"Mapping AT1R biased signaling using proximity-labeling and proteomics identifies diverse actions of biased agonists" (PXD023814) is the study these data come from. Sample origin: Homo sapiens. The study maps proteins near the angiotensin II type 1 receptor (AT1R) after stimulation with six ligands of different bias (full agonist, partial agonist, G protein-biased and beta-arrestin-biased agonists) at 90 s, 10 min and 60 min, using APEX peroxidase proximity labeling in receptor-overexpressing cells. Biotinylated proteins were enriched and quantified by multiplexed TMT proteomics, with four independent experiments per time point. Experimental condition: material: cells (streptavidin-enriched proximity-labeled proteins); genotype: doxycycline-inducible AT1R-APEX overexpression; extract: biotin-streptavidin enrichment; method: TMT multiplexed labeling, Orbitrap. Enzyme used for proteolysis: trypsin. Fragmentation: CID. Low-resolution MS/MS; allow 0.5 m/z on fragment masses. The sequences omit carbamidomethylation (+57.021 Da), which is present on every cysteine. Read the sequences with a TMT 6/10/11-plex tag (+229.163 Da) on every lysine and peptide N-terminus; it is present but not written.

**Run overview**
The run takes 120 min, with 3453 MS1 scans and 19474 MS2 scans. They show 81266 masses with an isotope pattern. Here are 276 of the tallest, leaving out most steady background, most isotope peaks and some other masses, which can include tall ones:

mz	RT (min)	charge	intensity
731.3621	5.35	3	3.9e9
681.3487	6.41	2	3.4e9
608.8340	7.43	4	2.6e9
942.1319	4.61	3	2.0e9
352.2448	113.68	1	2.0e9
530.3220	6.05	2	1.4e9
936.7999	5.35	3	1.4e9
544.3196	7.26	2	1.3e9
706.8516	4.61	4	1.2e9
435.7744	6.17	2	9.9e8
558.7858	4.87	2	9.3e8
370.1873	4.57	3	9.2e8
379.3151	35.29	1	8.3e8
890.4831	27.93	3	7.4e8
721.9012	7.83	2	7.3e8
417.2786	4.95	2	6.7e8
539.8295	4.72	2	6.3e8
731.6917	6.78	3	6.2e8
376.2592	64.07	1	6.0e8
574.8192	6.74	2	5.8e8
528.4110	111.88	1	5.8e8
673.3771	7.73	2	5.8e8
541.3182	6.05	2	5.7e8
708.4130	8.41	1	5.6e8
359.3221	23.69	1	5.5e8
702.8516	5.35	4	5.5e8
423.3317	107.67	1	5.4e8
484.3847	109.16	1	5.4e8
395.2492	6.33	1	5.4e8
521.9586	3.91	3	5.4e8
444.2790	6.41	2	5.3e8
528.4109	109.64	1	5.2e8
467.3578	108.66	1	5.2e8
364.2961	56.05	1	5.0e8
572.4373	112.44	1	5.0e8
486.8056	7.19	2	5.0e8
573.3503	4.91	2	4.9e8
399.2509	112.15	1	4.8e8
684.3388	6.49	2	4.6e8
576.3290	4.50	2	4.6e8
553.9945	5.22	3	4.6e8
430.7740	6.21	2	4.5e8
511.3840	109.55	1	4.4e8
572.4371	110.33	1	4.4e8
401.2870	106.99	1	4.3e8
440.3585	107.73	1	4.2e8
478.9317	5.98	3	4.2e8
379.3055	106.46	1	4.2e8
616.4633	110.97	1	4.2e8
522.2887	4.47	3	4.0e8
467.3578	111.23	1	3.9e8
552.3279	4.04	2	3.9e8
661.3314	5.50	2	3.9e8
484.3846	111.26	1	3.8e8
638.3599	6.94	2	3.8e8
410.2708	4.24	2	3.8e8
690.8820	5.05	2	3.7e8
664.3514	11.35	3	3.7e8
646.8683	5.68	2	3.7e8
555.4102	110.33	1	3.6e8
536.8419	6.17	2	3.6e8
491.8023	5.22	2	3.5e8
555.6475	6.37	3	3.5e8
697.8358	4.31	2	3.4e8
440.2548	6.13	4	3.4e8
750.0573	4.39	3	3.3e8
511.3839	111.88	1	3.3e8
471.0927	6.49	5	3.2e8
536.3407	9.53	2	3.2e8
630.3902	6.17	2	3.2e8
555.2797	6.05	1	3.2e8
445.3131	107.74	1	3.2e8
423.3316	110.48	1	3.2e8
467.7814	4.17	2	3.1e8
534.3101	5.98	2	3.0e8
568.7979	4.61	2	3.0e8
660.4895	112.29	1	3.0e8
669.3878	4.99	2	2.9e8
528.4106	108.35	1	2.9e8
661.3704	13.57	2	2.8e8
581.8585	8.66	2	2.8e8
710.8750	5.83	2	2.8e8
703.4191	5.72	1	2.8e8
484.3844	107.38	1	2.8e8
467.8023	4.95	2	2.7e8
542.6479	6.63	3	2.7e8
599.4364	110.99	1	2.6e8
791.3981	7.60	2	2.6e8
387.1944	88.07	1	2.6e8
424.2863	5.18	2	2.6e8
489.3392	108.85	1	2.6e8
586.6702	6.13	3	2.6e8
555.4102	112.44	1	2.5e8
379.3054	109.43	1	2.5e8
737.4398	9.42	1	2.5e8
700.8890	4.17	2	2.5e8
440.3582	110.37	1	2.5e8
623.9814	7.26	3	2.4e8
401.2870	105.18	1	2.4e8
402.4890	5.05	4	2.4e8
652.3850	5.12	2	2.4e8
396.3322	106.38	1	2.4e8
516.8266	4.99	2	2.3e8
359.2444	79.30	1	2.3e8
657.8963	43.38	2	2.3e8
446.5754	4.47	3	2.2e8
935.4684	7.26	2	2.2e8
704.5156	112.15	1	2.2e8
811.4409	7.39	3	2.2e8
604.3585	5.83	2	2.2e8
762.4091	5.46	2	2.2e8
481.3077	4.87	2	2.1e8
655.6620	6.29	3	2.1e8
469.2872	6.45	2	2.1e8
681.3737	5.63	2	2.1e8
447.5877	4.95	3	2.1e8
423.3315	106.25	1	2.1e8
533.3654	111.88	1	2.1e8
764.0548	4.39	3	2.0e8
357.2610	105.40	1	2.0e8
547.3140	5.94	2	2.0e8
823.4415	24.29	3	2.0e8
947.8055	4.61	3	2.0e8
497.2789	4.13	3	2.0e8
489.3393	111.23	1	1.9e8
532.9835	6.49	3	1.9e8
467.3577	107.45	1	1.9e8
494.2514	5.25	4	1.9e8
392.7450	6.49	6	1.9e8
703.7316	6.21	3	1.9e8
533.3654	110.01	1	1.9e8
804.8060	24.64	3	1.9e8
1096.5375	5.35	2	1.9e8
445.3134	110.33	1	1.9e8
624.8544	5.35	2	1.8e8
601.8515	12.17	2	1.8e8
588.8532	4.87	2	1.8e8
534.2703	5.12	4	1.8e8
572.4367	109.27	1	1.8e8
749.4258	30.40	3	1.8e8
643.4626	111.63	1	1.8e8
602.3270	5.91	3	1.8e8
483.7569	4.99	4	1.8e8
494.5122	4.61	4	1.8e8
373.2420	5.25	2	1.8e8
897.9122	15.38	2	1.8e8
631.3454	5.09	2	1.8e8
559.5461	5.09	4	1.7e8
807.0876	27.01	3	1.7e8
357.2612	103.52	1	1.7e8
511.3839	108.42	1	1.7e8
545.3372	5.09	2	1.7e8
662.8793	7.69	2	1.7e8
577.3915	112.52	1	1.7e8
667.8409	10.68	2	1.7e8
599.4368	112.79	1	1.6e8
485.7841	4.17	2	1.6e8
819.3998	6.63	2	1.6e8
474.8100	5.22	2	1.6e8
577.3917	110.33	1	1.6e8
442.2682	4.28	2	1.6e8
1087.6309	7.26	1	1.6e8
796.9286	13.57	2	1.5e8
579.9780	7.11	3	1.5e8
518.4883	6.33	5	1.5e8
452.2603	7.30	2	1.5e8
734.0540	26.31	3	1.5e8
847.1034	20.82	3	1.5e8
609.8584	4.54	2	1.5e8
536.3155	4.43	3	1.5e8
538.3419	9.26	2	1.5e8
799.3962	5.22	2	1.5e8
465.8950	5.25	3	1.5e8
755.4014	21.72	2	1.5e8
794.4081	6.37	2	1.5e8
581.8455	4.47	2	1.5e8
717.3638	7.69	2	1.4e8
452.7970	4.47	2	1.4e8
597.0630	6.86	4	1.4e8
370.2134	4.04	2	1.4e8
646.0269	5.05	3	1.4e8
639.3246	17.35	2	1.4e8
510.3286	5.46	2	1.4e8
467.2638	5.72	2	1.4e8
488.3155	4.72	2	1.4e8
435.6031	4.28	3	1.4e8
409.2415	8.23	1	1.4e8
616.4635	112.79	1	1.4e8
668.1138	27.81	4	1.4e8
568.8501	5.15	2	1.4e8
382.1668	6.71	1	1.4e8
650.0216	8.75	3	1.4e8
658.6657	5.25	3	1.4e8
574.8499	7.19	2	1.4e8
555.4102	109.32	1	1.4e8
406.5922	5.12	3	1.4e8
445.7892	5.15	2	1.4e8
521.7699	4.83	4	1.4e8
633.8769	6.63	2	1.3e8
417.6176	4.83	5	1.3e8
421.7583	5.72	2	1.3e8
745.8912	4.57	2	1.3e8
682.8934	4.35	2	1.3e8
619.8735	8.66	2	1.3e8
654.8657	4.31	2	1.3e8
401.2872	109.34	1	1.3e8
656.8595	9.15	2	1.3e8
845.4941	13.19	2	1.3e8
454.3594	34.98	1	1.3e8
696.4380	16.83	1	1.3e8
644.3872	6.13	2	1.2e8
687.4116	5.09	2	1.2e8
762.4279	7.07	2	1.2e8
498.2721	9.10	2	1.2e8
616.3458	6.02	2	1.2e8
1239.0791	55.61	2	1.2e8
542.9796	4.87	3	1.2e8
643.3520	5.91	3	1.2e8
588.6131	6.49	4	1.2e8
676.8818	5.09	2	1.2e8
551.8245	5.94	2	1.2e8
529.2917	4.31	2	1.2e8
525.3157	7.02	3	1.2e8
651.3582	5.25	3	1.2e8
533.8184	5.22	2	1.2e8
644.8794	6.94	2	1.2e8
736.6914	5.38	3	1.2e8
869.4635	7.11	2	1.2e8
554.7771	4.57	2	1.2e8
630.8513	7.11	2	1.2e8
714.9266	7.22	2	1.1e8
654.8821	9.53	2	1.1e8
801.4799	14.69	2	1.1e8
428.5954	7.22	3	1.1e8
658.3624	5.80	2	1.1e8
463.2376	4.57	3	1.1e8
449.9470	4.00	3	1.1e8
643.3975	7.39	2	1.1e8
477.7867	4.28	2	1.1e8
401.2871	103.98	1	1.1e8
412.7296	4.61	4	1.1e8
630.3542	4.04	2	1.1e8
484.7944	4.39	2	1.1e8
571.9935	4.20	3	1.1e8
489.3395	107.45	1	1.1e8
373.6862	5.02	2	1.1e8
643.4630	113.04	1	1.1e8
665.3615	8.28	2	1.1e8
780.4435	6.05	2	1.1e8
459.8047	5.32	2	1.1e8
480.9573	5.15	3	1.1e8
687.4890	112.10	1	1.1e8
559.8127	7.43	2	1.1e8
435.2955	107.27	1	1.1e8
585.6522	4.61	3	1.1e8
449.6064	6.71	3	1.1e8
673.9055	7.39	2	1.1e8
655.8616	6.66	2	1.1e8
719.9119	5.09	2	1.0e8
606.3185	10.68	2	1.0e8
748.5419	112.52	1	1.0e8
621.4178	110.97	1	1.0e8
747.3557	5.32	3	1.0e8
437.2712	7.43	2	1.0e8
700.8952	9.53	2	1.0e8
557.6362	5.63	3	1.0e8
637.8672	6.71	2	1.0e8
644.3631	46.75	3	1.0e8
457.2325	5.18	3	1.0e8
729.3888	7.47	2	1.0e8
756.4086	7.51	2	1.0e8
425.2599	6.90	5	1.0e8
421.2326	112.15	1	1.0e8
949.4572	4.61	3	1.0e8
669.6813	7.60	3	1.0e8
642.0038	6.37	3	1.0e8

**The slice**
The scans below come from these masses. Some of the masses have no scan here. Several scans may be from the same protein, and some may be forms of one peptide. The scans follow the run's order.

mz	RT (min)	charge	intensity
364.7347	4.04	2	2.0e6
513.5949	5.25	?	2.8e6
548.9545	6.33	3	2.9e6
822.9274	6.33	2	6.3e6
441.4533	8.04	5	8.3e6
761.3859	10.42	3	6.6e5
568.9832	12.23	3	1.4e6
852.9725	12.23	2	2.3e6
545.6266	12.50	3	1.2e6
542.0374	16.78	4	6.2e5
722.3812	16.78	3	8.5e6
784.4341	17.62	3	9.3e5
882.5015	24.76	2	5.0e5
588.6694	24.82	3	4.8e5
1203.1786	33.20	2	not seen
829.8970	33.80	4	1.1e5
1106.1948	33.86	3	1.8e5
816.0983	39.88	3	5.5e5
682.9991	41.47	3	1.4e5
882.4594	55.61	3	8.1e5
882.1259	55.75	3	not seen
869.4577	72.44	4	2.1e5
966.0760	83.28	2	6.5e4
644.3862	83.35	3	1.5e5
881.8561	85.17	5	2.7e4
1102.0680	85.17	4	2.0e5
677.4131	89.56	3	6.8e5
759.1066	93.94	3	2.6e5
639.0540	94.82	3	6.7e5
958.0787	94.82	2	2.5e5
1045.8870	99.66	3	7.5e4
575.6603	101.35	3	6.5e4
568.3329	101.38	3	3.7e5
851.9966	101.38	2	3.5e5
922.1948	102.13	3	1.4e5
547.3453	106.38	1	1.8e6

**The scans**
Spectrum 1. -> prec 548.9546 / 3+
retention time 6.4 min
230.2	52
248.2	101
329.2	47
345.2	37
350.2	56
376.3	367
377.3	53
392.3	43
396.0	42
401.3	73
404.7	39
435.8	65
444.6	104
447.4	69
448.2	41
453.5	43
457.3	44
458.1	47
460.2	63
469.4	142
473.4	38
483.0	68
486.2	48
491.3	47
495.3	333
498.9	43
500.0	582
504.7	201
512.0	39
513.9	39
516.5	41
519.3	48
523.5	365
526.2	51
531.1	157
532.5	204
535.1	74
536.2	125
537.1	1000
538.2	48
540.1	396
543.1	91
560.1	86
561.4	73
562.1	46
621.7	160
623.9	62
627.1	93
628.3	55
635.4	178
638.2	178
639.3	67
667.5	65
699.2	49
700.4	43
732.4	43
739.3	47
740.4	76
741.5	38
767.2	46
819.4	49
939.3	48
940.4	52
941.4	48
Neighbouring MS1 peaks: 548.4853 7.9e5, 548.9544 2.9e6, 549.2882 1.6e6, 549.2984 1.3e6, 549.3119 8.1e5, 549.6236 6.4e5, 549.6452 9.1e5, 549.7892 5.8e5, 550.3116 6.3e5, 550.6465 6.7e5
Hits: {"VSDGGSSSTDFK": "near certain"}
From: E3 ubiquitin-protein ligase HUWE1 (HUWE1, Q7Z6Z7)
Labelled peaks: 376.3 is y1; 523.5 is y2; 638.2 is y3; 739.3 is y4; 457.3 is y6++; 329.2 is b1; 531.1 is b3; 732.4 is b6; 819.4 is b7; 504.7 is b9++; 635.4 is b11++; 444.6 is b8-H2O++; 495.3 is b9-H2O++; 543.1 is precursor-H2O+++; 377.3 is y1 iso1; 639.3 is y3 iso1

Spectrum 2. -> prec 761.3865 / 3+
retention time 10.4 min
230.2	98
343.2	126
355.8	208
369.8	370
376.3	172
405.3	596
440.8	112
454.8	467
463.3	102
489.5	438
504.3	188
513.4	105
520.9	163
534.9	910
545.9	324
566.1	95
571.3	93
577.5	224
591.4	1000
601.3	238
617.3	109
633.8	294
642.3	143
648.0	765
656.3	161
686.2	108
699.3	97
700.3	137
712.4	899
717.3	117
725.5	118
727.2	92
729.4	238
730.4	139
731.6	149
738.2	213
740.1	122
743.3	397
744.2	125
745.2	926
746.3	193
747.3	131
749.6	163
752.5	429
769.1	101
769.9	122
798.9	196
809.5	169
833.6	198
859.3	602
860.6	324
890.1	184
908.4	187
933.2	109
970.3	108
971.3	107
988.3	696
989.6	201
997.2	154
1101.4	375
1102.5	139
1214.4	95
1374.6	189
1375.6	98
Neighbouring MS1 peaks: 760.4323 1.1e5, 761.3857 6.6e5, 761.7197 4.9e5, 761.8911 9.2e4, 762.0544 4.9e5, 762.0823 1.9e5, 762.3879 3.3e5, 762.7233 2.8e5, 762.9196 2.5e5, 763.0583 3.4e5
Hits: {"LSNGHAVCLIENPTEENR": "near certain"}
From: Polyamine-transporting ATPase 13A3 (ATP13A3, Q9H7F0)
Labelled peaks: 745.2 is y6; 859.3 is y7; 988.3 is y8; 1101.4 is y9; 1214.4 is y10; 1374.6 is y11; 343.2 is b1; 601.3 is b4; 738.2 is b5; 369.8 is b5++; 405.3 is b6++; 908.4 is b7; 454.8 is b7++; 534.9 is b8++; 591.4 is b9++; 712.4 is b11++; 769.9 is b12++; 933.2 is b15++; 727.2 is y6-H2O; 648.0 is y5 or b10++; 970.3 is y17++ or y8-H2O; 746.3 is y6 iso1; 1102.5 is y9 iso1; 1375.6 is y11 iso1

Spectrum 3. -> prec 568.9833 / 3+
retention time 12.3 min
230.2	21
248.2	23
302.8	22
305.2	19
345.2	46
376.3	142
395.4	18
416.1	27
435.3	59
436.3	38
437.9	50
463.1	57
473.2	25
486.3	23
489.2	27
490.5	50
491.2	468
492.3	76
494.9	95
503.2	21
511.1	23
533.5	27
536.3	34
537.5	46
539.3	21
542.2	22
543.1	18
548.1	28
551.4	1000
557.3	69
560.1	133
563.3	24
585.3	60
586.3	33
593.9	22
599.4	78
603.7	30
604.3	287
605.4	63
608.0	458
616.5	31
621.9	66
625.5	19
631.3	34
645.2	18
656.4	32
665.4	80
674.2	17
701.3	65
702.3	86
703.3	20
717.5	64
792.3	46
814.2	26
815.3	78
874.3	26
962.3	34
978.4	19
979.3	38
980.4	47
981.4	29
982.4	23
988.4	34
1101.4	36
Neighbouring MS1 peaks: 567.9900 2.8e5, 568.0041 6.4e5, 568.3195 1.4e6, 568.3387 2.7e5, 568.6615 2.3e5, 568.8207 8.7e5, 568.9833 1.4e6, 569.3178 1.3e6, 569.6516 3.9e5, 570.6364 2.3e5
Hits: {"CLQNENLIDK": "near certain"}
From: Protein transport protein Sec16A (SEC16A, O15027)
Labelled peaks: 376.3 is y1; 491.2 is y2; 604.3 is y3; 717.5 is y4; 503.2 is b2; 631.3 is b3; 874.3 is b5; 988.4 is b6; 494.9 is b6++; 1101.4 is b7; 551.4 is b7++; 608.0 is b8++; 665.4 is b9++; 473.2 is y2-H2O; 492.3 is y2 iso1; 605.4 is y3 iso1

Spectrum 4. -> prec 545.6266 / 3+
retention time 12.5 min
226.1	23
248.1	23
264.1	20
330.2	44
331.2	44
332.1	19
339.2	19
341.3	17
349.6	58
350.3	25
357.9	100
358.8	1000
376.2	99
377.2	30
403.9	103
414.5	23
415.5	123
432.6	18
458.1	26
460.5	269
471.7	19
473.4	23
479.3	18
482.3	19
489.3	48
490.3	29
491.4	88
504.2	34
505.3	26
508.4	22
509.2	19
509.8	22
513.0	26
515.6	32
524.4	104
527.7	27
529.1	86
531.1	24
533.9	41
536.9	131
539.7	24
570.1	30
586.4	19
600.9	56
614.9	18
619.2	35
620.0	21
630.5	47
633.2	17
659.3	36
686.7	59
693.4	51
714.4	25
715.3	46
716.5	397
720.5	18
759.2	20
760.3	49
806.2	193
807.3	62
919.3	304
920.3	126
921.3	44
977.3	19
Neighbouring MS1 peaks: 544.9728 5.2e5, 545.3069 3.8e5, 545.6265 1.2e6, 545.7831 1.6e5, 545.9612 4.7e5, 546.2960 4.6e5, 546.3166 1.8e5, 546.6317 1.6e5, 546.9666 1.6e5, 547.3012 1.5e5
Hits: {"DCGMILPQDK": "near certain"}
From: Polyamine-transporting ATPase 13A3 (ATP13A3, Q9H7F0)
Labelled peaks: 376.2 is y1; 491.4 is y2; 716.5 is y4; 358.8 is y4++; 415.5 is y5++; 693.4 is b4; 806.2 is b5; 403.9 is b5++; 919.3 is b6; 460.5 is b6++; 630.5 is b9++; 377.2 is y1 iso1; 807.3 is b5 iso1; 920.3 is b6 iso1

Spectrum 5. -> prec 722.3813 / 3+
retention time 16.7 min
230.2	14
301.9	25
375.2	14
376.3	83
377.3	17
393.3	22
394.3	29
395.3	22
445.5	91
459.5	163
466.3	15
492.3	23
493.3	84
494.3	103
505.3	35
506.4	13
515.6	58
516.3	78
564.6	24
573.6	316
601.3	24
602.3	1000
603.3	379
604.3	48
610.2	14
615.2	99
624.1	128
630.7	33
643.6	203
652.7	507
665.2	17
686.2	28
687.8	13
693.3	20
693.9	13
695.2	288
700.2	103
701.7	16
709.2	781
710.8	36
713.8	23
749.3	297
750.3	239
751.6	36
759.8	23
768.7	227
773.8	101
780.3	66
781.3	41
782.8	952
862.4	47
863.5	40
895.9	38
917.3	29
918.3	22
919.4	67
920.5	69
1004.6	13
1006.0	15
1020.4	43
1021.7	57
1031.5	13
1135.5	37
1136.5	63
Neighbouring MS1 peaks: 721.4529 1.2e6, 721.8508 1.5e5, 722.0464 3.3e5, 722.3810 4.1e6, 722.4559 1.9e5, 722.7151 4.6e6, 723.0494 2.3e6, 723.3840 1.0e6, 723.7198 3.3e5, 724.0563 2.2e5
Hits: {"SYGQDHLDTGLFPEK": "near certain"}
From: Sodium-dependent multivitamin transporter (SLC5A6, Q9Y289)
Labelled peaks: 376.3 is y1; 505.3 is y2; 602.3 is y3; 749.3 is y4; 862.4 is y5; 919.4 is y6; 1020.4 is y7; 1135.5 is y8; 780.3 is b5; 917.3 is b6; 459.5 is b6++; 515.6 is b7++; 573.6 is b8++; 624.1 is b9++; 652.7 is b10++; 709.2 is b11++; 782.8 is b12++; 615.2 is b9-NH3++ or b9-H2O++; 700.2 is b11-NH3++ or b11-H2O++; 773.8 is b12-H2O++ or b12-NH3++; 377.3 is y1 iso1; 506.4 is y2 iso1; 603.3 is y3 iso1; 781.3 is b5 iso1

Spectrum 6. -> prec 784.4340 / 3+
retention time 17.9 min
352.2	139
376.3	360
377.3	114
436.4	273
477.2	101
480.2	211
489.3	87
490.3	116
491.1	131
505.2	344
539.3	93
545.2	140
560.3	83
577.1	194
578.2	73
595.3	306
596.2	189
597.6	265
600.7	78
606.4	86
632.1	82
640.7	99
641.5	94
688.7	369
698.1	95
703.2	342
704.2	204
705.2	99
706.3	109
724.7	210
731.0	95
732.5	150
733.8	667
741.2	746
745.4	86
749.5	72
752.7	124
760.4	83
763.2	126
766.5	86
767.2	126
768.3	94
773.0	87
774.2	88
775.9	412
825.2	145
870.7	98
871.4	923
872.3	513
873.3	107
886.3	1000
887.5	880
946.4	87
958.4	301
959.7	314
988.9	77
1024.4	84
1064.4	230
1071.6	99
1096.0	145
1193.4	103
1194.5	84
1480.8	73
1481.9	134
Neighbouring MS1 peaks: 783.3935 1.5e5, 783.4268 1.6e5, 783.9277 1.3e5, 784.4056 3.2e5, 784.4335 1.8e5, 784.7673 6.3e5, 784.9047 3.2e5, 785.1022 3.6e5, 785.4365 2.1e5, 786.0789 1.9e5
Hits: {"ADSGPTQPPLSLSPAPETK": "near certain"}
From: Protein transport protein Sec16A (SEC16A, O15027)
Labelled peaks: 376.3 is y1; 477.2 is y2; 703.2 is y4; 352.2 is y4++; 774.2 is y5; 871.4 is y6; 436.4 is y6++; 958.4 is y7; 1071.6 is y8; 733.8 is y12++; 886.3 is b7; 1193.4 is b10; 640.7 is b11++; 1480.8 is b13; 741.2 is b13++; 988.9 is b18++; 377.3 is y1 iso1; 704.2 is y4 iso1; 872.3 is y6 iso1; 1194.5 is b10 iso1

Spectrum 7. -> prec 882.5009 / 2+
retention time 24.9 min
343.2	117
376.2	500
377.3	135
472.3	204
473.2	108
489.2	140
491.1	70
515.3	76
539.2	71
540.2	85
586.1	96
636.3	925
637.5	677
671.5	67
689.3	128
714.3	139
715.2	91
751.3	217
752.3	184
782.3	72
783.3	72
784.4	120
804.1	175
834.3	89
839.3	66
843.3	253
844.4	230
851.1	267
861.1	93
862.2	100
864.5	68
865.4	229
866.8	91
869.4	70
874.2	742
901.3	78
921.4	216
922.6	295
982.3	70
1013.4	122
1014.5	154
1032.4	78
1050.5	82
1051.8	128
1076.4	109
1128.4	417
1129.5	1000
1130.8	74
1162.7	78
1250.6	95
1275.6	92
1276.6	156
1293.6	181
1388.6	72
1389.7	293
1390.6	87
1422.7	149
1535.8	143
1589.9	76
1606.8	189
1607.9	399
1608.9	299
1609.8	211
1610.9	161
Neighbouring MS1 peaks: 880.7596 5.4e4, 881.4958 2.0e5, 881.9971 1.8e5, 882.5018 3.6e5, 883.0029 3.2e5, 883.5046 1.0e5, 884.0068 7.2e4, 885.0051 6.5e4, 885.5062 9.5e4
Hits: {"LENQEGIDFIK": "near certain"}
From: Spindle and kinetochore-associated protein 3 (SKA3, Q8IX90)
Labelled peaks: 376.2 is y1; 489.2 is y2; 636.3 is y3; 751.3 is y4; 864.5 is y5; 921.4 is y6; 1050.5 is y7; 343.2 is b1; 586.1 is b3; 714.3 is b4; 843.3 is b5; 1013.4 is b7; 1128.4 is b8; 1275.6 is b9; 1388.6 is b10; 1032.4 is y7-H2O; 472.3 is b2 or y2-NH3; 874.2 is precursor-NH3++; 377.3 is y1 iso1

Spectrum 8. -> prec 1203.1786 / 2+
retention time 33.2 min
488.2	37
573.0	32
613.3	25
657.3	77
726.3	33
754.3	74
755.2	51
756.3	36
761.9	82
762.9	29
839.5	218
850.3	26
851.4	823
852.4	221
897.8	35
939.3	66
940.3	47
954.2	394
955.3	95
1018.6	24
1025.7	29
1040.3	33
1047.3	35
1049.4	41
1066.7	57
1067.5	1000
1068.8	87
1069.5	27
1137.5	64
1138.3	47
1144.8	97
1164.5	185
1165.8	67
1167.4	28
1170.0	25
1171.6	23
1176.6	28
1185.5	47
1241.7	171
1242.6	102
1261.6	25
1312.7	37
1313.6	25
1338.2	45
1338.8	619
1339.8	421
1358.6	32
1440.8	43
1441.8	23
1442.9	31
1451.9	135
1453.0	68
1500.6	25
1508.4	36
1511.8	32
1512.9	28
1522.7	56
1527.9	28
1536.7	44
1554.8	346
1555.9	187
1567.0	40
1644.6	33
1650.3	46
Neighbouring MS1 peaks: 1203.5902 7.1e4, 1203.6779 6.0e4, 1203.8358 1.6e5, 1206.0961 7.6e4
Hits: {"ETYTDDLPPPPVPPPAIK": "near certain"}
From: Roundabout homolog 1 (ROBO1, Q9Y6N7)
Labelled peaks: 657.3 is y4; 754.3 is y5; 851.4 is y6; 1144.8 is y9; 573.0 is y9++; 1241.7 is y10; 1338.8 is y11; 1451.9 is y12; 1567.0 is y13; 839.5 is b5; 954.2 is b6; 1067.5 is b7; 1164.5 is b8; 1261.6 is b9; 1358.6 is b10; 1554.8 is b12; 1049.4 is b7-H2O; 1536.7 is b12-H2O; 852.4 is y6 iso1; 955.3 is b6 iso1; 1242.6 is y10 iso1; 1339.8 is y11 iso1; 1453.0 is y12 iso1; 1555.9 is b12 iso1

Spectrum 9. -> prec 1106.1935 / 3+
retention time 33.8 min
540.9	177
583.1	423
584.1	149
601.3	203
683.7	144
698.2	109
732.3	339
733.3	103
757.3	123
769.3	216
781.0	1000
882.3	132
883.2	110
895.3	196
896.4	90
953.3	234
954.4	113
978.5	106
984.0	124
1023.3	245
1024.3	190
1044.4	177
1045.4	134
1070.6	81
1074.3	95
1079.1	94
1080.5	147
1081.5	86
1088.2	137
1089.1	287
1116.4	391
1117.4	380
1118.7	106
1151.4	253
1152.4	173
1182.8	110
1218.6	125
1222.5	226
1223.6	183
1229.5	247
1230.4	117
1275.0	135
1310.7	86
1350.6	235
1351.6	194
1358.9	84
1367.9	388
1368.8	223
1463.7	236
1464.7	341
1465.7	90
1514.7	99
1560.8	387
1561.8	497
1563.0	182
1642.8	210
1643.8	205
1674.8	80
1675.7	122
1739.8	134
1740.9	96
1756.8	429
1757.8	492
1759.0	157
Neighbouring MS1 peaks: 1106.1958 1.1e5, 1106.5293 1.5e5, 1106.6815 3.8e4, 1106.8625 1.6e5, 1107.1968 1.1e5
Hits: {"EIEMYQGAAQYENPPHIYALADNMYR": "near certain"}
From: Unconventional myosin-Ie (MYO1E, Q12965)
Labelled peaks: 583.1 is y4; 698.2 is y5; 769.3 is y6; 882.3 is y7; 953.3 is y8; 1116.4 is y9; 1229.5 is y10; 683.7 is y11++; 1463.7 is y12; 1560.8 is y13; 781.0 is y13++; 1674.8 is y14; 984.0 is y16++; 601.3 is b3; 732.3 is b4; 895.3 is b5; 1023.3 is b6; 1080.5 is b7; 1151.4 is b8; 1222.5 is b9; 1350.6 is b10; 1642.8 is b12; 1756.8 is b13; 1044.4 is b16++; 1182.8 is b18++; 1218.6 is b19++; 1275.0 is b20++; 1367.9 is b22++; 1358.9 is y23++ or b22-H2O++; 584.1 is y4 iso1; 733.3 is b4 iso1; 896.4 is b5 iso1; 954.4 is y8 iso1; 1024.3 is b6 iso1; 1081.5 is b7 iso1; 1152.4 is b8 iso1; 1223.6 is b9 iso1; 1230.4 is y10 iso1; 1351.6 is b10 iso1; 1643.8 is b12 iso1; 1757.8 is b13 iso1

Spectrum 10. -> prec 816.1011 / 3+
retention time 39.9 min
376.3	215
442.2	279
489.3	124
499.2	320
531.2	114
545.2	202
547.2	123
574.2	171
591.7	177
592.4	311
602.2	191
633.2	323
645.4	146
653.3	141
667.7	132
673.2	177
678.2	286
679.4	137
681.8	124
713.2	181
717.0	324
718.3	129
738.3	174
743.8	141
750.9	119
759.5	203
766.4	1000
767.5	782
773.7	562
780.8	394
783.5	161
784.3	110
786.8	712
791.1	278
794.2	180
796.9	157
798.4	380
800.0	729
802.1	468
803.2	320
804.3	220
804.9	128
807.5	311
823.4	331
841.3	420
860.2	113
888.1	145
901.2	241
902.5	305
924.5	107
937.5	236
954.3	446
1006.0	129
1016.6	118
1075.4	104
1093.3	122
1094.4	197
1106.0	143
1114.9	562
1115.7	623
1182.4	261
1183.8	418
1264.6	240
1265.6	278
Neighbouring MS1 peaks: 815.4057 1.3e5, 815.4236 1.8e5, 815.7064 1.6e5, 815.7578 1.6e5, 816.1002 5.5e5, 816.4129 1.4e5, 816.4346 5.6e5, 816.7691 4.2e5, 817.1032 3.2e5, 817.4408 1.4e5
Hits: {"VIPNLPSEGQPALVEVHSMEA": "near certain"}
From: Protein transport protein Sec16A (SEC16A, O15027)
Labelled peaks: 574.2 is y5; 673.2 is y6; 802.1 is y7; 901.2 is y8; 1182.4 is y11; 591.7 is y11++; 841.3 is y16++; 954.3 is y18++; 442.2 is b2; 653.3 is b4; 766.4 is b5; 1264.6 is b10; 633.2 is b10++; 681.8 is b11++; 717.0 is b12++; 773.7 is b13++; 823.4 is b14++; 1114.9 is b19++

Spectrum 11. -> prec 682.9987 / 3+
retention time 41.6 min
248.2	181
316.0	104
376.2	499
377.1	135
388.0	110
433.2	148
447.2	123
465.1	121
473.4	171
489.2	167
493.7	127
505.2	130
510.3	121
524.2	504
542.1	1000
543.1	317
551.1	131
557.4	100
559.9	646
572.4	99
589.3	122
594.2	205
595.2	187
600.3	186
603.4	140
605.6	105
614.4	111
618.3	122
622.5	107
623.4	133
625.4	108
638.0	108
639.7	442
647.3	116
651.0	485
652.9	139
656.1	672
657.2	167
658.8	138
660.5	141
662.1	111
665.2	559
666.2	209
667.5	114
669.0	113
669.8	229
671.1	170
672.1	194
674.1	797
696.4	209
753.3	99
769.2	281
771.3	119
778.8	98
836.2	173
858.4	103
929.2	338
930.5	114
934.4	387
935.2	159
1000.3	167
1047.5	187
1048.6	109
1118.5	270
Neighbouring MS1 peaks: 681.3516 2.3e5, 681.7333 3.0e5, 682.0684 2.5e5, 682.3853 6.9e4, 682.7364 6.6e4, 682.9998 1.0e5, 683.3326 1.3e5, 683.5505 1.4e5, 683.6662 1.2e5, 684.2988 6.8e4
Hits: {"ILFTDDIACINPEHC": "near certain"}
From: Sodium/myo-inositol cotransporter (SLC5A3, P53794)
Labelled peaks: 316.0 is y2; 542.1 is y4; 656.1 is y5; 769.2 is y6; 929.2 is y7; 465.1 is y7++; 1000.3 is y8; 557.4 is y9++; 603.4 is b3; 934.4 is b6; 1047.5 is b7; 524.2 is b7++; 1118.5 is b8; 559.9 is b8++; 639.7 is b9++; 696.4 is b10++; 753.3 is b11++; 543.1 is y4 iso1; 657.2 is y5 iso1; 935.2 is b6 iso1; 1048.6 is b7 iso1

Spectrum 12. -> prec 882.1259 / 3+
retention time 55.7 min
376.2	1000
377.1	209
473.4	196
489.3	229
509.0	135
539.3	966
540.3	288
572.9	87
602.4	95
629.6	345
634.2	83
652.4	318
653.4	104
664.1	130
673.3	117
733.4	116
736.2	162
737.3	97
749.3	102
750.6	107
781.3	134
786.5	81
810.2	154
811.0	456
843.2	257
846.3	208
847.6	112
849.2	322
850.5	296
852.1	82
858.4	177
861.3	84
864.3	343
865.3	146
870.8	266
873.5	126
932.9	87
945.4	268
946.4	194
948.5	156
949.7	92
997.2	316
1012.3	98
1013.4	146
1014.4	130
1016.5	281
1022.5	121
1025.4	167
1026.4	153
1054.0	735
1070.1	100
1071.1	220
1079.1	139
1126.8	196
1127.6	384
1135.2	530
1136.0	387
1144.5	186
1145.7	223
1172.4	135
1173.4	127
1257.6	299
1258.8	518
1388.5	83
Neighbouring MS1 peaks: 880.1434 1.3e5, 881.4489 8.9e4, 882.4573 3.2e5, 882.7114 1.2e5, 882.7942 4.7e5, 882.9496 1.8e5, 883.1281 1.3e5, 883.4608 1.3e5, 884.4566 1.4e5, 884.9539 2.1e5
Hits: {"EVMQEVAQLSQFDEELYK": "near certain"}
From: Serine--tRNA ligase, cytoplasmic (SARS1, P49591)
Labelled peaks: 376.2 is y1; 539.3 is y2; 652.4 is y3; 781.3 is y4; 1025.4 is y6; 1172.4 is y7; 850.5 is y12++; 846.3 is b5; 945.4 is b6; 1016.5 is b7; 1144.5 is b8; 1257.6 is b9; 629.6 is b9++; 673.3 is b10++; 932.9 is b14++; 997.2 is b15++; 1135.2 is b17++; 377.1 is y1 iso1; 540.3 is y2 iso1; 653.4 is y3 iso1; 946.4 is b6 iso1; 1173.4 is y7 iso1

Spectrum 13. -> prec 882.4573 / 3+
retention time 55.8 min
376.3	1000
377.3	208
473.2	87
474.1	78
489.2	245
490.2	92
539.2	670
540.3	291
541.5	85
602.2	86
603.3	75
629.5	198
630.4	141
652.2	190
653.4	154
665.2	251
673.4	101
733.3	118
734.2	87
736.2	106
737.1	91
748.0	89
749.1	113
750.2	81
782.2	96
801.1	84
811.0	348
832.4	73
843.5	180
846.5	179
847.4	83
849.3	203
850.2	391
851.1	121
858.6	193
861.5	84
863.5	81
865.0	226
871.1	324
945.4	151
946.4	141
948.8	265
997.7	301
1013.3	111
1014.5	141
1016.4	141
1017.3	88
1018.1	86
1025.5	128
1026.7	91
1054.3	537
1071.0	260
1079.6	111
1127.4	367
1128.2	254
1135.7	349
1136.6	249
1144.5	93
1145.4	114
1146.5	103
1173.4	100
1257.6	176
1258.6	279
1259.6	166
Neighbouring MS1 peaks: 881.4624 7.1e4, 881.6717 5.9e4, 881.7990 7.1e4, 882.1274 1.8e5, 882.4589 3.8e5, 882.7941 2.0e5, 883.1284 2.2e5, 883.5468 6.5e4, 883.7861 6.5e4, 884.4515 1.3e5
Relative to scan 12, the neutral mass is about 0.99 Da heavier. Shared peaks include that scan's b5, b6, b7, b10++, y1, y2, y3 and y6.
Hits: {"EVMQEVAQ[Deamidated]LSQFDEELYK": "toss-up", "EVMQEVAQLSQ[Deamidated]FDEELYK": "long shot", "EVMQ[Deamidated]EVAQLSQFDEELYK": "long shot"}
Positional isomers that this scan does not fully resolve.
From: Serine--tRNA ligase, cytoplasmic (SARS1, P49591)
Labelled peaks, assuming the first: 376.3 is y1; 539.2 is y2; 652.2 is y3; 1025.5 is y6; 1144.5 is y17++; 846.5 is b5; 945.4 is b6; 1016.4 is b7; 1145.4 is b8; 1258.6 is b9; 673.4 is b10++; 811.0 is b12++; 997.7 is b15++; 1054.3 is b16++; 1135.7 is b17++; 377.3 is y1 iso1; 540.3 is y2 iso1; 847.4 is b5 iso1; 1017.3 is b7 iso1; 1026.7 is y6 iso1; 1146.5 is b8 iso1; 1259.6 is b9 iso1

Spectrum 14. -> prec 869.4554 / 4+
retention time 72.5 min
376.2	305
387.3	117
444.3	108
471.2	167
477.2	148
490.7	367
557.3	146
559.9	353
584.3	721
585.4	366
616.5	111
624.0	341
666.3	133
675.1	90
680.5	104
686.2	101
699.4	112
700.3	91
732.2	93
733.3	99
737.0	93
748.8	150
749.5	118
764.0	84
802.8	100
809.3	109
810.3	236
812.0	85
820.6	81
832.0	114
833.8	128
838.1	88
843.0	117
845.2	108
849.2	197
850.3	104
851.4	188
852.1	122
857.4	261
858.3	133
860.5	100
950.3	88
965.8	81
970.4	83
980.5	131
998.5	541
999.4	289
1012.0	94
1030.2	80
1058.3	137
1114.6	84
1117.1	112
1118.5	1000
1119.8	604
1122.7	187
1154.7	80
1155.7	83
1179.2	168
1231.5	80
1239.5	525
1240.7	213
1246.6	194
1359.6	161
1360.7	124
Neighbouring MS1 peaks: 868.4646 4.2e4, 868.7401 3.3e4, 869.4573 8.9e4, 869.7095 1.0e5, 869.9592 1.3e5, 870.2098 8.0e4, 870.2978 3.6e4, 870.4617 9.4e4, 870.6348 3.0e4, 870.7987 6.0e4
Hits: {"QLLPESTPAGNQEMELFELPATYEIGIVR": "near certain"}
From: Polyamine-transporting ATPase 13A3 (ATP13A3, Q9H7F0)
Labelled peaks: 387.3 is y3; 444.3 is y4; 557.3 is y5; 686.2 is y6; 950.3 is y8; 1118.5 is y10; 559.9 is y10++; 1231.5 is y11; 616.5 is y11++; 1239.5 is y22++; 471.2 is b2; 584.3 is b3; 998.5 is b7; 1122.7 is b18++; 1179.2 is b19++; 980.5 is b7-H2O; 585.4 is b3 iso1; 999.4 is b7 iso1

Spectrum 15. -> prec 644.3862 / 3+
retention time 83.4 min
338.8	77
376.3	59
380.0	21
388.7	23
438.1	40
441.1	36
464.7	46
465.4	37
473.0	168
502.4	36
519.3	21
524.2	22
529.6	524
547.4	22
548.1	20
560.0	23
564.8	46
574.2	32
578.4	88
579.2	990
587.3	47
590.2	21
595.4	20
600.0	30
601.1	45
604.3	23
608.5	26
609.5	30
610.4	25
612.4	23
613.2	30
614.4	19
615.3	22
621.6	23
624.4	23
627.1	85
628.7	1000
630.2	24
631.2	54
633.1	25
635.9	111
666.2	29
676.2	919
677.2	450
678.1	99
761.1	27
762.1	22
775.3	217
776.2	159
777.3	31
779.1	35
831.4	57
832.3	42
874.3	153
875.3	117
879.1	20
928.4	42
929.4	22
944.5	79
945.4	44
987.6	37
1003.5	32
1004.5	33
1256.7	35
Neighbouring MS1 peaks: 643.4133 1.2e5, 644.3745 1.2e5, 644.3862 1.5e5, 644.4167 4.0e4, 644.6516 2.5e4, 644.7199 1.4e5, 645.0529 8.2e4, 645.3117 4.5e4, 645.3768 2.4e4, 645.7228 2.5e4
Hits: {"LLPMFIIVVPGM[Oxidation]ISR": "very likely"}
From: Sodium/myo-inositol cotransporter (SLC5A3, P53794)
Labelled peaks: 579.2 is y5; 676.2 is y6; 775.3 is y7; 874.3 is y8; 987.6 is y9; 624.4 is y11++; 831.4 is b5; 944.5 is b6; 473.0 is b6++; 529.6 is b7++; 628.7 is b9++; 677.2 is y6 iso1; 945.4 is b6 iso1

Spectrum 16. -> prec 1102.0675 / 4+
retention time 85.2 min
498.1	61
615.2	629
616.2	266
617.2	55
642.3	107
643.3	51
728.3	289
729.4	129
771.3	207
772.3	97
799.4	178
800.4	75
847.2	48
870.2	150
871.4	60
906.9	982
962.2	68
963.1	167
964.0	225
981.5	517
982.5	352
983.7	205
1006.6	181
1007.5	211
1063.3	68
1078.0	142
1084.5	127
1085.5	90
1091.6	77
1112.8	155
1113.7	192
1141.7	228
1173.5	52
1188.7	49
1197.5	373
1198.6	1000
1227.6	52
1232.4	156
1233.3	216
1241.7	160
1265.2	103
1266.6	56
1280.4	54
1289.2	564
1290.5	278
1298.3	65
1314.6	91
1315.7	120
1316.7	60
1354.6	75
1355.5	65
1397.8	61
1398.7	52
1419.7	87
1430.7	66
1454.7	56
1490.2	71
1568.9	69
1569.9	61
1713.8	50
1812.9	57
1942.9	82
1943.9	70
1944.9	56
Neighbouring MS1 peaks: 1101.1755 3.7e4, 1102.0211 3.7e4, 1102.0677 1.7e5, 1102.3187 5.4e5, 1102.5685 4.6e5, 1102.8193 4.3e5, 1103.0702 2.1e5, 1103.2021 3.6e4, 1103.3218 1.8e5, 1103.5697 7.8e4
Hits: {"GILEEPLPSTSSEEEDPLAGISLPEGVDPSFLAALPDDIR": "very likely"}
From: E3 ubiquitin-protein ligase HUWE1 (HUWE1, Q7Z6Z7)
Labelled peaks: 615.2 is y5; 728.3 is y6; 799.4 is y7; 1314.6 is y12; 906.9 is y17++; 963.1 is y18++; 1006.6 is y19++; 1063.3 is y20++; 1091.6 is y21++; 1354.6 is y26++; 642.3 is b4; 771.3 is b5; 981.5 is b7; 1266.6 is b10; 1942.9 is b16; 1197.5 is b21++; 1188.7 is b21-H2O++; 1232.4 is y24++ or b22-H2O++; 616.2 is y5 iso1; 643.3 is b4 iso1; 729.4 is y6 iso1; 772.3 is b5 iso1; 800.4 is y7 iso1; 982.5 is b7 iso1; 1943.9 is b16 iso1

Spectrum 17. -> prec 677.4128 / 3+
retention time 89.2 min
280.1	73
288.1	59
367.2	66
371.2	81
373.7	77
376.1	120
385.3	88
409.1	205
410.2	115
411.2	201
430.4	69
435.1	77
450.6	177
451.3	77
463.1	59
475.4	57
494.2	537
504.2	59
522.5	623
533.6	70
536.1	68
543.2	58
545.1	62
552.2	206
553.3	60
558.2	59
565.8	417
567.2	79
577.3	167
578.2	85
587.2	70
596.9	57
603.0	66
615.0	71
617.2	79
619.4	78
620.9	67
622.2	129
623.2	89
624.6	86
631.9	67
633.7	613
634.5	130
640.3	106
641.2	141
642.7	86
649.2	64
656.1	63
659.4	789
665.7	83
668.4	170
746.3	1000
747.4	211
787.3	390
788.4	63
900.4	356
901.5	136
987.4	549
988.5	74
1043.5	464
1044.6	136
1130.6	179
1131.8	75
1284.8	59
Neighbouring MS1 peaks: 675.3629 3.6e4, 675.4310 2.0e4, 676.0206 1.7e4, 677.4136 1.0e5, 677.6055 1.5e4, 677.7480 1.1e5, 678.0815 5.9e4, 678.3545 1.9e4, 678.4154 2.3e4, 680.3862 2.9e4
Hits: {"PLLSFISPSIPITFLR": "near certain"}
From: Importin subunit alpha-4 (KPNA3, O00505) (or a close relative)
Labelled peaks: 288.1 is y2; 435.1 is y3; 536.1 is y4; 649.2 is y5; 746.3 is y6; 373.7 is y6++; 1043.5 is y9; 522.5 is y9++; 1130.6 is y10; 565.8 is y10++; 553.3 is b3; 640.3 is b4; 787.3 is b5; 900.4 is b6; 450.6 is b6++; 987.4 is b7; 494.2 is b7++; 1284.8 is b10; 642.7 is b10++; 577.3 is b9-H2O++; 633.7 is b10-H2O++; 622.2 is y11++ or b4-H2O; 747.4 is y6 iso1; 788.4 is b5 iso1; 901.5 is b6 iso1; 988.5 is b7 iso1; 1044.6 is y9 iso1; 1131.8 is y10 iso1

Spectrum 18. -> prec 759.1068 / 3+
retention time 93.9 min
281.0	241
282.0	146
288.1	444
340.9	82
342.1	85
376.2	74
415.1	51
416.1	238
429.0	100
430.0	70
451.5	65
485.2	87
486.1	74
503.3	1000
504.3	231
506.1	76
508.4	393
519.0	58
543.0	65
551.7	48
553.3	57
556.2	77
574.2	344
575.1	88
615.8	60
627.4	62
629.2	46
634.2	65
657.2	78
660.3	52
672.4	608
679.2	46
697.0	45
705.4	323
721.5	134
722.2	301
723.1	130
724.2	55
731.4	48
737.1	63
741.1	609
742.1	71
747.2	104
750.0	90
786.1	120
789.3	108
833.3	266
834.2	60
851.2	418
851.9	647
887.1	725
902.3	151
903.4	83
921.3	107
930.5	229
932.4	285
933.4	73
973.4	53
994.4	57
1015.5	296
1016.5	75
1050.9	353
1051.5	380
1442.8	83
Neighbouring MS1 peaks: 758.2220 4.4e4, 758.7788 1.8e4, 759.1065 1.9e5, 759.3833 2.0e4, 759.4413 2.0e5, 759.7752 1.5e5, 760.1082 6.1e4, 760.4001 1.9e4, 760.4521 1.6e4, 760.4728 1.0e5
Hits: {"LYSPVLISQLVQMASQLR": "near certain"}
From: Protein transport protein Sec16A (SEC16A, O15027)
Labelled peaks: 288.1 is y2; 416.1 is y3; 503.3 is y4; 574.2 is y5; 705.4 is y6; 833.3 is y7; 932.4 is y8; 506.1 is b2; 789.3 is b5; 902.3 is b6; 1015.5 is b7; 508.4 is b7++; 615.8 is b9++; 672.4 is b10++; 1442.8 is b11; 722.2 is b11++; 786.1 is b12++; 851.9 is b13++; 887.1 is b14++; 930.5 is b15++; 994.4 is b16++; 1051.5 is b17++; 485.2 is y4-H2O; 556.2 is y5-H2O; 921.3 is b15-H2O++; 504.3 is y4 iso1; 575.1 is y5 iso1; 834.2 is y7 iso1; 903.4 is b6 iso1; 933.4 is y8 iso1; 1016.5 is b7 iso1

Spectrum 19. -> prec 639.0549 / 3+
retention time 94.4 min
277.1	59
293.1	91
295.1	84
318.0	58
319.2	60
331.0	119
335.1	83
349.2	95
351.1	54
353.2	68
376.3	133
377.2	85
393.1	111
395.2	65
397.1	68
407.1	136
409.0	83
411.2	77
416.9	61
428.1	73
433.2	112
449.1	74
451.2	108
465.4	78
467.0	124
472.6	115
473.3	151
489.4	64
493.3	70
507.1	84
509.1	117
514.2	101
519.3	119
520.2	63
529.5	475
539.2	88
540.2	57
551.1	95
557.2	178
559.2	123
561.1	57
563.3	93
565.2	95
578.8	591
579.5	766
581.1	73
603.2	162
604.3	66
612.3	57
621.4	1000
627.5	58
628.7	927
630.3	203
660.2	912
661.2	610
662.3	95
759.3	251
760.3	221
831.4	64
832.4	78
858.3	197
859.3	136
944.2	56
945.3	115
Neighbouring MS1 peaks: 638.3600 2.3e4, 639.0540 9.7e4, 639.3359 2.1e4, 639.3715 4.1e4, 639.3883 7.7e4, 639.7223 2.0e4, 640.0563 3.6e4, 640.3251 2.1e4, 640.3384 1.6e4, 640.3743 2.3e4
Relative to scan 15, this peptide measures about 15.99 Da lighter. Recurring here: scan 15's b5, b7++ and b9++. Shifted by that mass: that scan's y5 to 563.3, y6 to 660.2, y7 to 759.3, y8 to 858.3.
Hits: {"LLPMFIIVVPGMISR": "very likely"}
From: Sodium/myo-inositol cotransporter (SLC5A3, P53794)
Labelled peaks: 563.3 is y5; 660.2 is y6; 759.3 is y7; 858.3 is y8; 831.4 is b5; 529.5 is b7++; 578.8 is b8++; 628.7 is b9++; 428.1 is a2; 859.3 is y8 iso1

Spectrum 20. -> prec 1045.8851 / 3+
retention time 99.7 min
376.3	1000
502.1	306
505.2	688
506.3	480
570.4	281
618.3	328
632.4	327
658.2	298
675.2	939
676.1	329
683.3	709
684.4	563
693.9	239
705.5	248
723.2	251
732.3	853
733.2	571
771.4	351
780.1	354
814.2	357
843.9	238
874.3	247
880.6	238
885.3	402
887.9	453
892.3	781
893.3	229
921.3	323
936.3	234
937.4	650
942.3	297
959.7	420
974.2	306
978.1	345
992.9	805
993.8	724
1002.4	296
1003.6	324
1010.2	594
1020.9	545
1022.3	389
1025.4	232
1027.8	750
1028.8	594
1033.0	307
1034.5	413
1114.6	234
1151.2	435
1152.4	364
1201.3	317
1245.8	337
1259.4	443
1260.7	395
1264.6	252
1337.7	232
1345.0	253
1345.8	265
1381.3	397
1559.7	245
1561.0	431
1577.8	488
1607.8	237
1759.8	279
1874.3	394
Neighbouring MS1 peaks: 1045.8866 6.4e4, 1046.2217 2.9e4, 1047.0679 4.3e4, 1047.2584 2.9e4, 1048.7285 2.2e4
Hits: {"NILIMAGDEASTIAEIIEECGGLEK via the M+1 peak": "near certain"}
From: Importin subunit alpha-4 (KPNA3, O00505)
Labelled peaks: 376.3 is y1; 505.2 is y2; 618.3 is y3; 675.2 is y4; 732.3 is y5; 892.3 is y6; 632.4 is y9++; 570.4 is b3; 683.3 is b4; 814.2 is b5; 885.3 is b6; 942.3 is b7; 723.2 is b12++; 780.1 is b13++; 936.3 is b16++; 992.9 is b17++; 1259.4 is b22++; 658.2 is y4-NH3; 874.3 is y6-H2O; 1559.7 is y12-NH3; 676.1 is y4 iso1; 893.3 is y6 iso1

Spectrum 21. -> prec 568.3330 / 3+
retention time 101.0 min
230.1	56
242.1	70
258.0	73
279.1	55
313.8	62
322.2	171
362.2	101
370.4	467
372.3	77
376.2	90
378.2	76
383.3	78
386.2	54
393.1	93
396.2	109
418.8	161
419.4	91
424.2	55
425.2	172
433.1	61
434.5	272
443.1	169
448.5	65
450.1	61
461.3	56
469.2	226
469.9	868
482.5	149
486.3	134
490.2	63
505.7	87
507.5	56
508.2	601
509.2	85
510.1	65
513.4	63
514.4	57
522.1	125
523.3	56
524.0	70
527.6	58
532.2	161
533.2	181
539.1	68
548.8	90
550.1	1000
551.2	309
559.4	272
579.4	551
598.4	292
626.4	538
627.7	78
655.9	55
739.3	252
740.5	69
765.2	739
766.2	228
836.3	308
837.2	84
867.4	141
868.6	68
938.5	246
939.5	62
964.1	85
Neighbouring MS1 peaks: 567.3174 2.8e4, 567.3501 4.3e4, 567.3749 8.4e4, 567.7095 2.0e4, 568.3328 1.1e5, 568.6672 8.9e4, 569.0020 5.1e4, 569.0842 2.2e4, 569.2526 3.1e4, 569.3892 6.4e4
Hits: {"VLALIQAWADAFR": "near certain"}
From: TOM1-like protein 2 (TOM1L2, Q6ZVM7)
Labelled peaks: 322.2 is y2; 393.1 is y3; 508.2 is y4; 579.4 is y5; 383.3 is y6++; 836.3 is y7; 418.8 is y7++; 539.1 is y9++; 513.4 is b3; 626.4 is b4; 739.3 is b5; 370.4 is b5++; 867.4 is b6; 434.5 is b6++; 938.5 is b7; 469.9 is b7++; 655.9 is b10++; 376.2 is y3-NH3; 490.2 is y4-H2O; 424.2 is b2-H2O; 425.2 is b6-H2O++ or b2-NH3; 598.4 is b9++ or a4; 765.2 is b12++ or y6; 509.2 is y4 iso1; 740.5 is b5 iso1; 837.2 is y7 iso1; 868.6 is b6 iso1; 939.5 is b7 iso1

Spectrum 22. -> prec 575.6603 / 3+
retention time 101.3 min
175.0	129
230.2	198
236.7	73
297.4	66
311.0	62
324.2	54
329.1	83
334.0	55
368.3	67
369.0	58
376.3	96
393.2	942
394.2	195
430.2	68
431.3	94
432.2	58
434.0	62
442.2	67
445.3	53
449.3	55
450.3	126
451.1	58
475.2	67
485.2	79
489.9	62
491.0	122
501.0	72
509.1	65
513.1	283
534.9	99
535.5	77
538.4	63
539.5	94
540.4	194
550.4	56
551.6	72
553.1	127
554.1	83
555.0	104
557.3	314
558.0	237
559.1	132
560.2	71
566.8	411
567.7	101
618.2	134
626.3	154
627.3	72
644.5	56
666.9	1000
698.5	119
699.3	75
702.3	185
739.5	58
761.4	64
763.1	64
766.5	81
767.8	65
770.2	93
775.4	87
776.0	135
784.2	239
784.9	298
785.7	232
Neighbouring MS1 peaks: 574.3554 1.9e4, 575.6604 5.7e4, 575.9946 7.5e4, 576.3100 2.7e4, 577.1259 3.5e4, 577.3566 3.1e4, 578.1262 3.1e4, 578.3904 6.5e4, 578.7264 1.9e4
Relative to scan 21, this peptide measures about 21.98 Da heavier. The peaks in common include scan 21's b4, b5 and y3. Shifted by that mass, divided by the ion's charge: scan 21's b10++ to 666.9, y9++ to 550.4.
Hits: {"VLALIQAWADAFR and a sodium ion in place of a proton (+21.982 Da), position not fixed by the fragments": "very likely"}
From: TOM1-like protein 2 (TOM1L2, Q6ZVM7)
Labelled peaks: 175.0 is y1; 393.2 is y3; 550.4 is y9++; 329.1 is b1; 442.2 is b2; 626.3 is b4; 739.5 is b5; 666.9 is b10++; 702.3 is b11++; 776.0 is b12++; 513.1 is y4-NH3 or b3; 627.3 is b4 iso1

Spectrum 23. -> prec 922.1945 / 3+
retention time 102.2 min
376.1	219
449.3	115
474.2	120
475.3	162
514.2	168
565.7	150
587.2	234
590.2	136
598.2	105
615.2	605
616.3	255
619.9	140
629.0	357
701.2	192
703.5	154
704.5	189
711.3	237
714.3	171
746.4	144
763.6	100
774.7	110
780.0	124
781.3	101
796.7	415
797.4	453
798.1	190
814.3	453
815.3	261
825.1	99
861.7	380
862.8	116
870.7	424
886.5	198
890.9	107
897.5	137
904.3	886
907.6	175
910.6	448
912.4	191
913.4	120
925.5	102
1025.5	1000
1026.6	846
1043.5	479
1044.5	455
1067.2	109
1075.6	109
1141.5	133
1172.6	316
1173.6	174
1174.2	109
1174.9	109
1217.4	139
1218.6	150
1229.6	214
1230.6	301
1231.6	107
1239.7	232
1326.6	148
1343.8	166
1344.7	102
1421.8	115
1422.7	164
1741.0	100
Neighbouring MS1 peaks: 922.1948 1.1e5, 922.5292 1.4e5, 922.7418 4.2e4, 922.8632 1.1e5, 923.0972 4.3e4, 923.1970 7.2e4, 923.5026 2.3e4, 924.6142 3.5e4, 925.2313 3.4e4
Hits: {"MILNLTQSSGFNGFTPLVTLLLR": "near certain"}
From: E3 ubiquitin-protein ligase HUWE1 (HUWE1, Q7Z6Z7)
Labelled peaks: 514.2 is y4; 615.2 is y5; 714.3 is y6; 1025.5 is y9; 1172.6 is y10; 1229.6 is y11; 1343.8 is y12; 746.4 is y13++; 774.7 is y14++; 925.5 is y17++; 474.2 is b2; 587.2 is b3; 701.2 is b4; 814.3 is b5; 1043.5 is b7; 565.7 is b8++; 1217.4 is b9; 711.3 is b11++; 796.7 is b13++; 870.7 is b14++; 1075.6 is b18++; 598.2 is y5-NH3; 1326.6 is y12-NH3; 616.3 is y5 iso1; 815.3 is b5 iso1; 1173.6 is y10 iso1; 1344.7 is y12 iso1

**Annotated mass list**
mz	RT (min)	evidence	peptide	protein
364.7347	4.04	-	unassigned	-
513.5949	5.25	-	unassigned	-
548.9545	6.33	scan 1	VSDGGSSSTDFK	HUWE1
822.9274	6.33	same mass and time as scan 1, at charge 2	VSDGGSSSTDFK	HUWE1
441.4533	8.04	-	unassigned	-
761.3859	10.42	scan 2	LSNGHAVCLIENPTEENR	ATP13A3
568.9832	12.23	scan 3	CLQNENLIDK	SEC16A
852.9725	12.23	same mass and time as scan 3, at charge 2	CLQNENLIDK	SEC16A
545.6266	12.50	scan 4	DCGMILPQDK	ATP13A3
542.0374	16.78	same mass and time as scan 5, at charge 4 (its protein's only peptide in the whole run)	SYGQDHLDTGLFPEK	SLC5A6 (rests on one peptide)
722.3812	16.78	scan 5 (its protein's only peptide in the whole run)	SYGQDHLDTGLFPEK	SLC5A6 (rests on one peptide)
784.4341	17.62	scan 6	ADSGPTQPPLSLSPAPETK	SEC16A
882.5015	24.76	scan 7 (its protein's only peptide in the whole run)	LENQEGIDFIK	SKA3 (rests on one peptide)
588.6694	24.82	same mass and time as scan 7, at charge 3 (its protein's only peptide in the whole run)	LENQEGIDFIK	SKA3 (rests on one peptide)
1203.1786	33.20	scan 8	ETYTDDLPPPPVPPPAIK	ROBO1
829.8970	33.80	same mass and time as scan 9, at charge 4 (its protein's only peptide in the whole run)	EIEMYQGAAQYENPPHIYALADNMYR	MYO1E (rests on one peptide)
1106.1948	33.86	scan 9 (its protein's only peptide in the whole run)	EIEMYQGAAQYENPPHIYALADNMYR	MYO1E (rests on one peptide)
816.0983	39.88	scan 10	VIPNLPSEGQPALVEVHSMEA	SEC16A
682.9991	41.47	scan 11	ILFTDDIACINPEHC	SLC5A3
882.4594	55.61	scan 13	EVMQEVAQ[Deamidated]LSQFDEELYK (site uncertain)	SARS1
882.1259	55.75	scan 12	EVMQEVAQLSQFDEELYK	SARS1
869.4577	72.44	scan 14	QLLPESTPAGNQEMELFELPATYEIGIVR	ATP13A3
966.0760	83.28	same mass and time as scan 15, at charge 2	LLPMFIIVVPGM[Oxidation]ISR	SLC5A3
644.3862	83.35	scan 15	LLPMFIIVVPGM[Oxidation]ISR	SLC5A3
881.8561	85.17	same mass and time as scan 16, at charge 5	GILEEPLPSTSSEEEDPLAGISLPEGVDPSFLAALPDDIR	HUWE1
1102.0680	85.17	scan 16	GILEEPLPSTSSEEEDPLAGISLPEGVDPSFLAALPDDIR	HUWE1
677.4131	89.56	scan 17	PLLSFISPSIPITFLR	KPNA3 (or a close relative)
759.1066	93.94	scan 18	LYSPVLISQLVQMASQLR	SEC16A
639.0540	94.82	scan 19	LLPMFIIVVPGMISR	SLC5A3
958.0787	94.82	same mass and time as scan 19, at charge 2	LLPMFIIVVPGMISR	SLC5A3
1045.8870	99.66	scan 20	NILIMAGDEASTIAEIIEECGGLEK via the M+1 peak	KPNA3
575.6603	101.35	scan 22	VLALIQAWADAFR with a sodium ion in place of a proton (+21.982 Da); the site is not settled	TOM1L2
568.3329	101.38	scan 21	VLALIQAWADAFR	TOM1L2
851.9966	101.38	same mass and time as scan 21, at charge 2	VLALIQAWADAFR	TOM1L2
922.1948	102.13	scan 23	MILNLTQSSGFNGFTPLVTLLLR	HUWE1
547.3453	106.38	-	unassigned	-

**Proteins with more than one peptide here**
- Scans 1, 16 and 23: 3 peptides of E3 ubiquitin-protein ligase HUWE1 (HUWE1, Q7Z6Z7). These scans cover residues 1803-1825, 2942-2981 and 3559-3570 of its 4374 residues.
- Scans 2, 4 and 14: 3 peptides of Polyamine-transporting ATPase 13A3 (ATP13A3, Q9H7F0). These scans cover residues 106-123, 596-624 and 761-770 of its 1226 residues.
- Scans 3, 6, 10 and 18: 4 peptides of Protein transport protein Sec16A (SEC16A, O15027). These scans cover residues 1463-1483, 1522-1531, 1839-1856 and 2071-2089 of its 2357 residues.
- Scans 11, 15 and 19: 2 peptides of Sodium/myo-inositol cotransporter (SLC5A3, P53794). These scans cover residues 307-336 of its 718 residues.
- Scans 17 and 20: 2 peptides of Importin subunit alpha-4 (KPNA3, O00505). These scans cover residues 203-218 and 437-461 of its 521 residues. 1 of the peptides could also come from a close relative.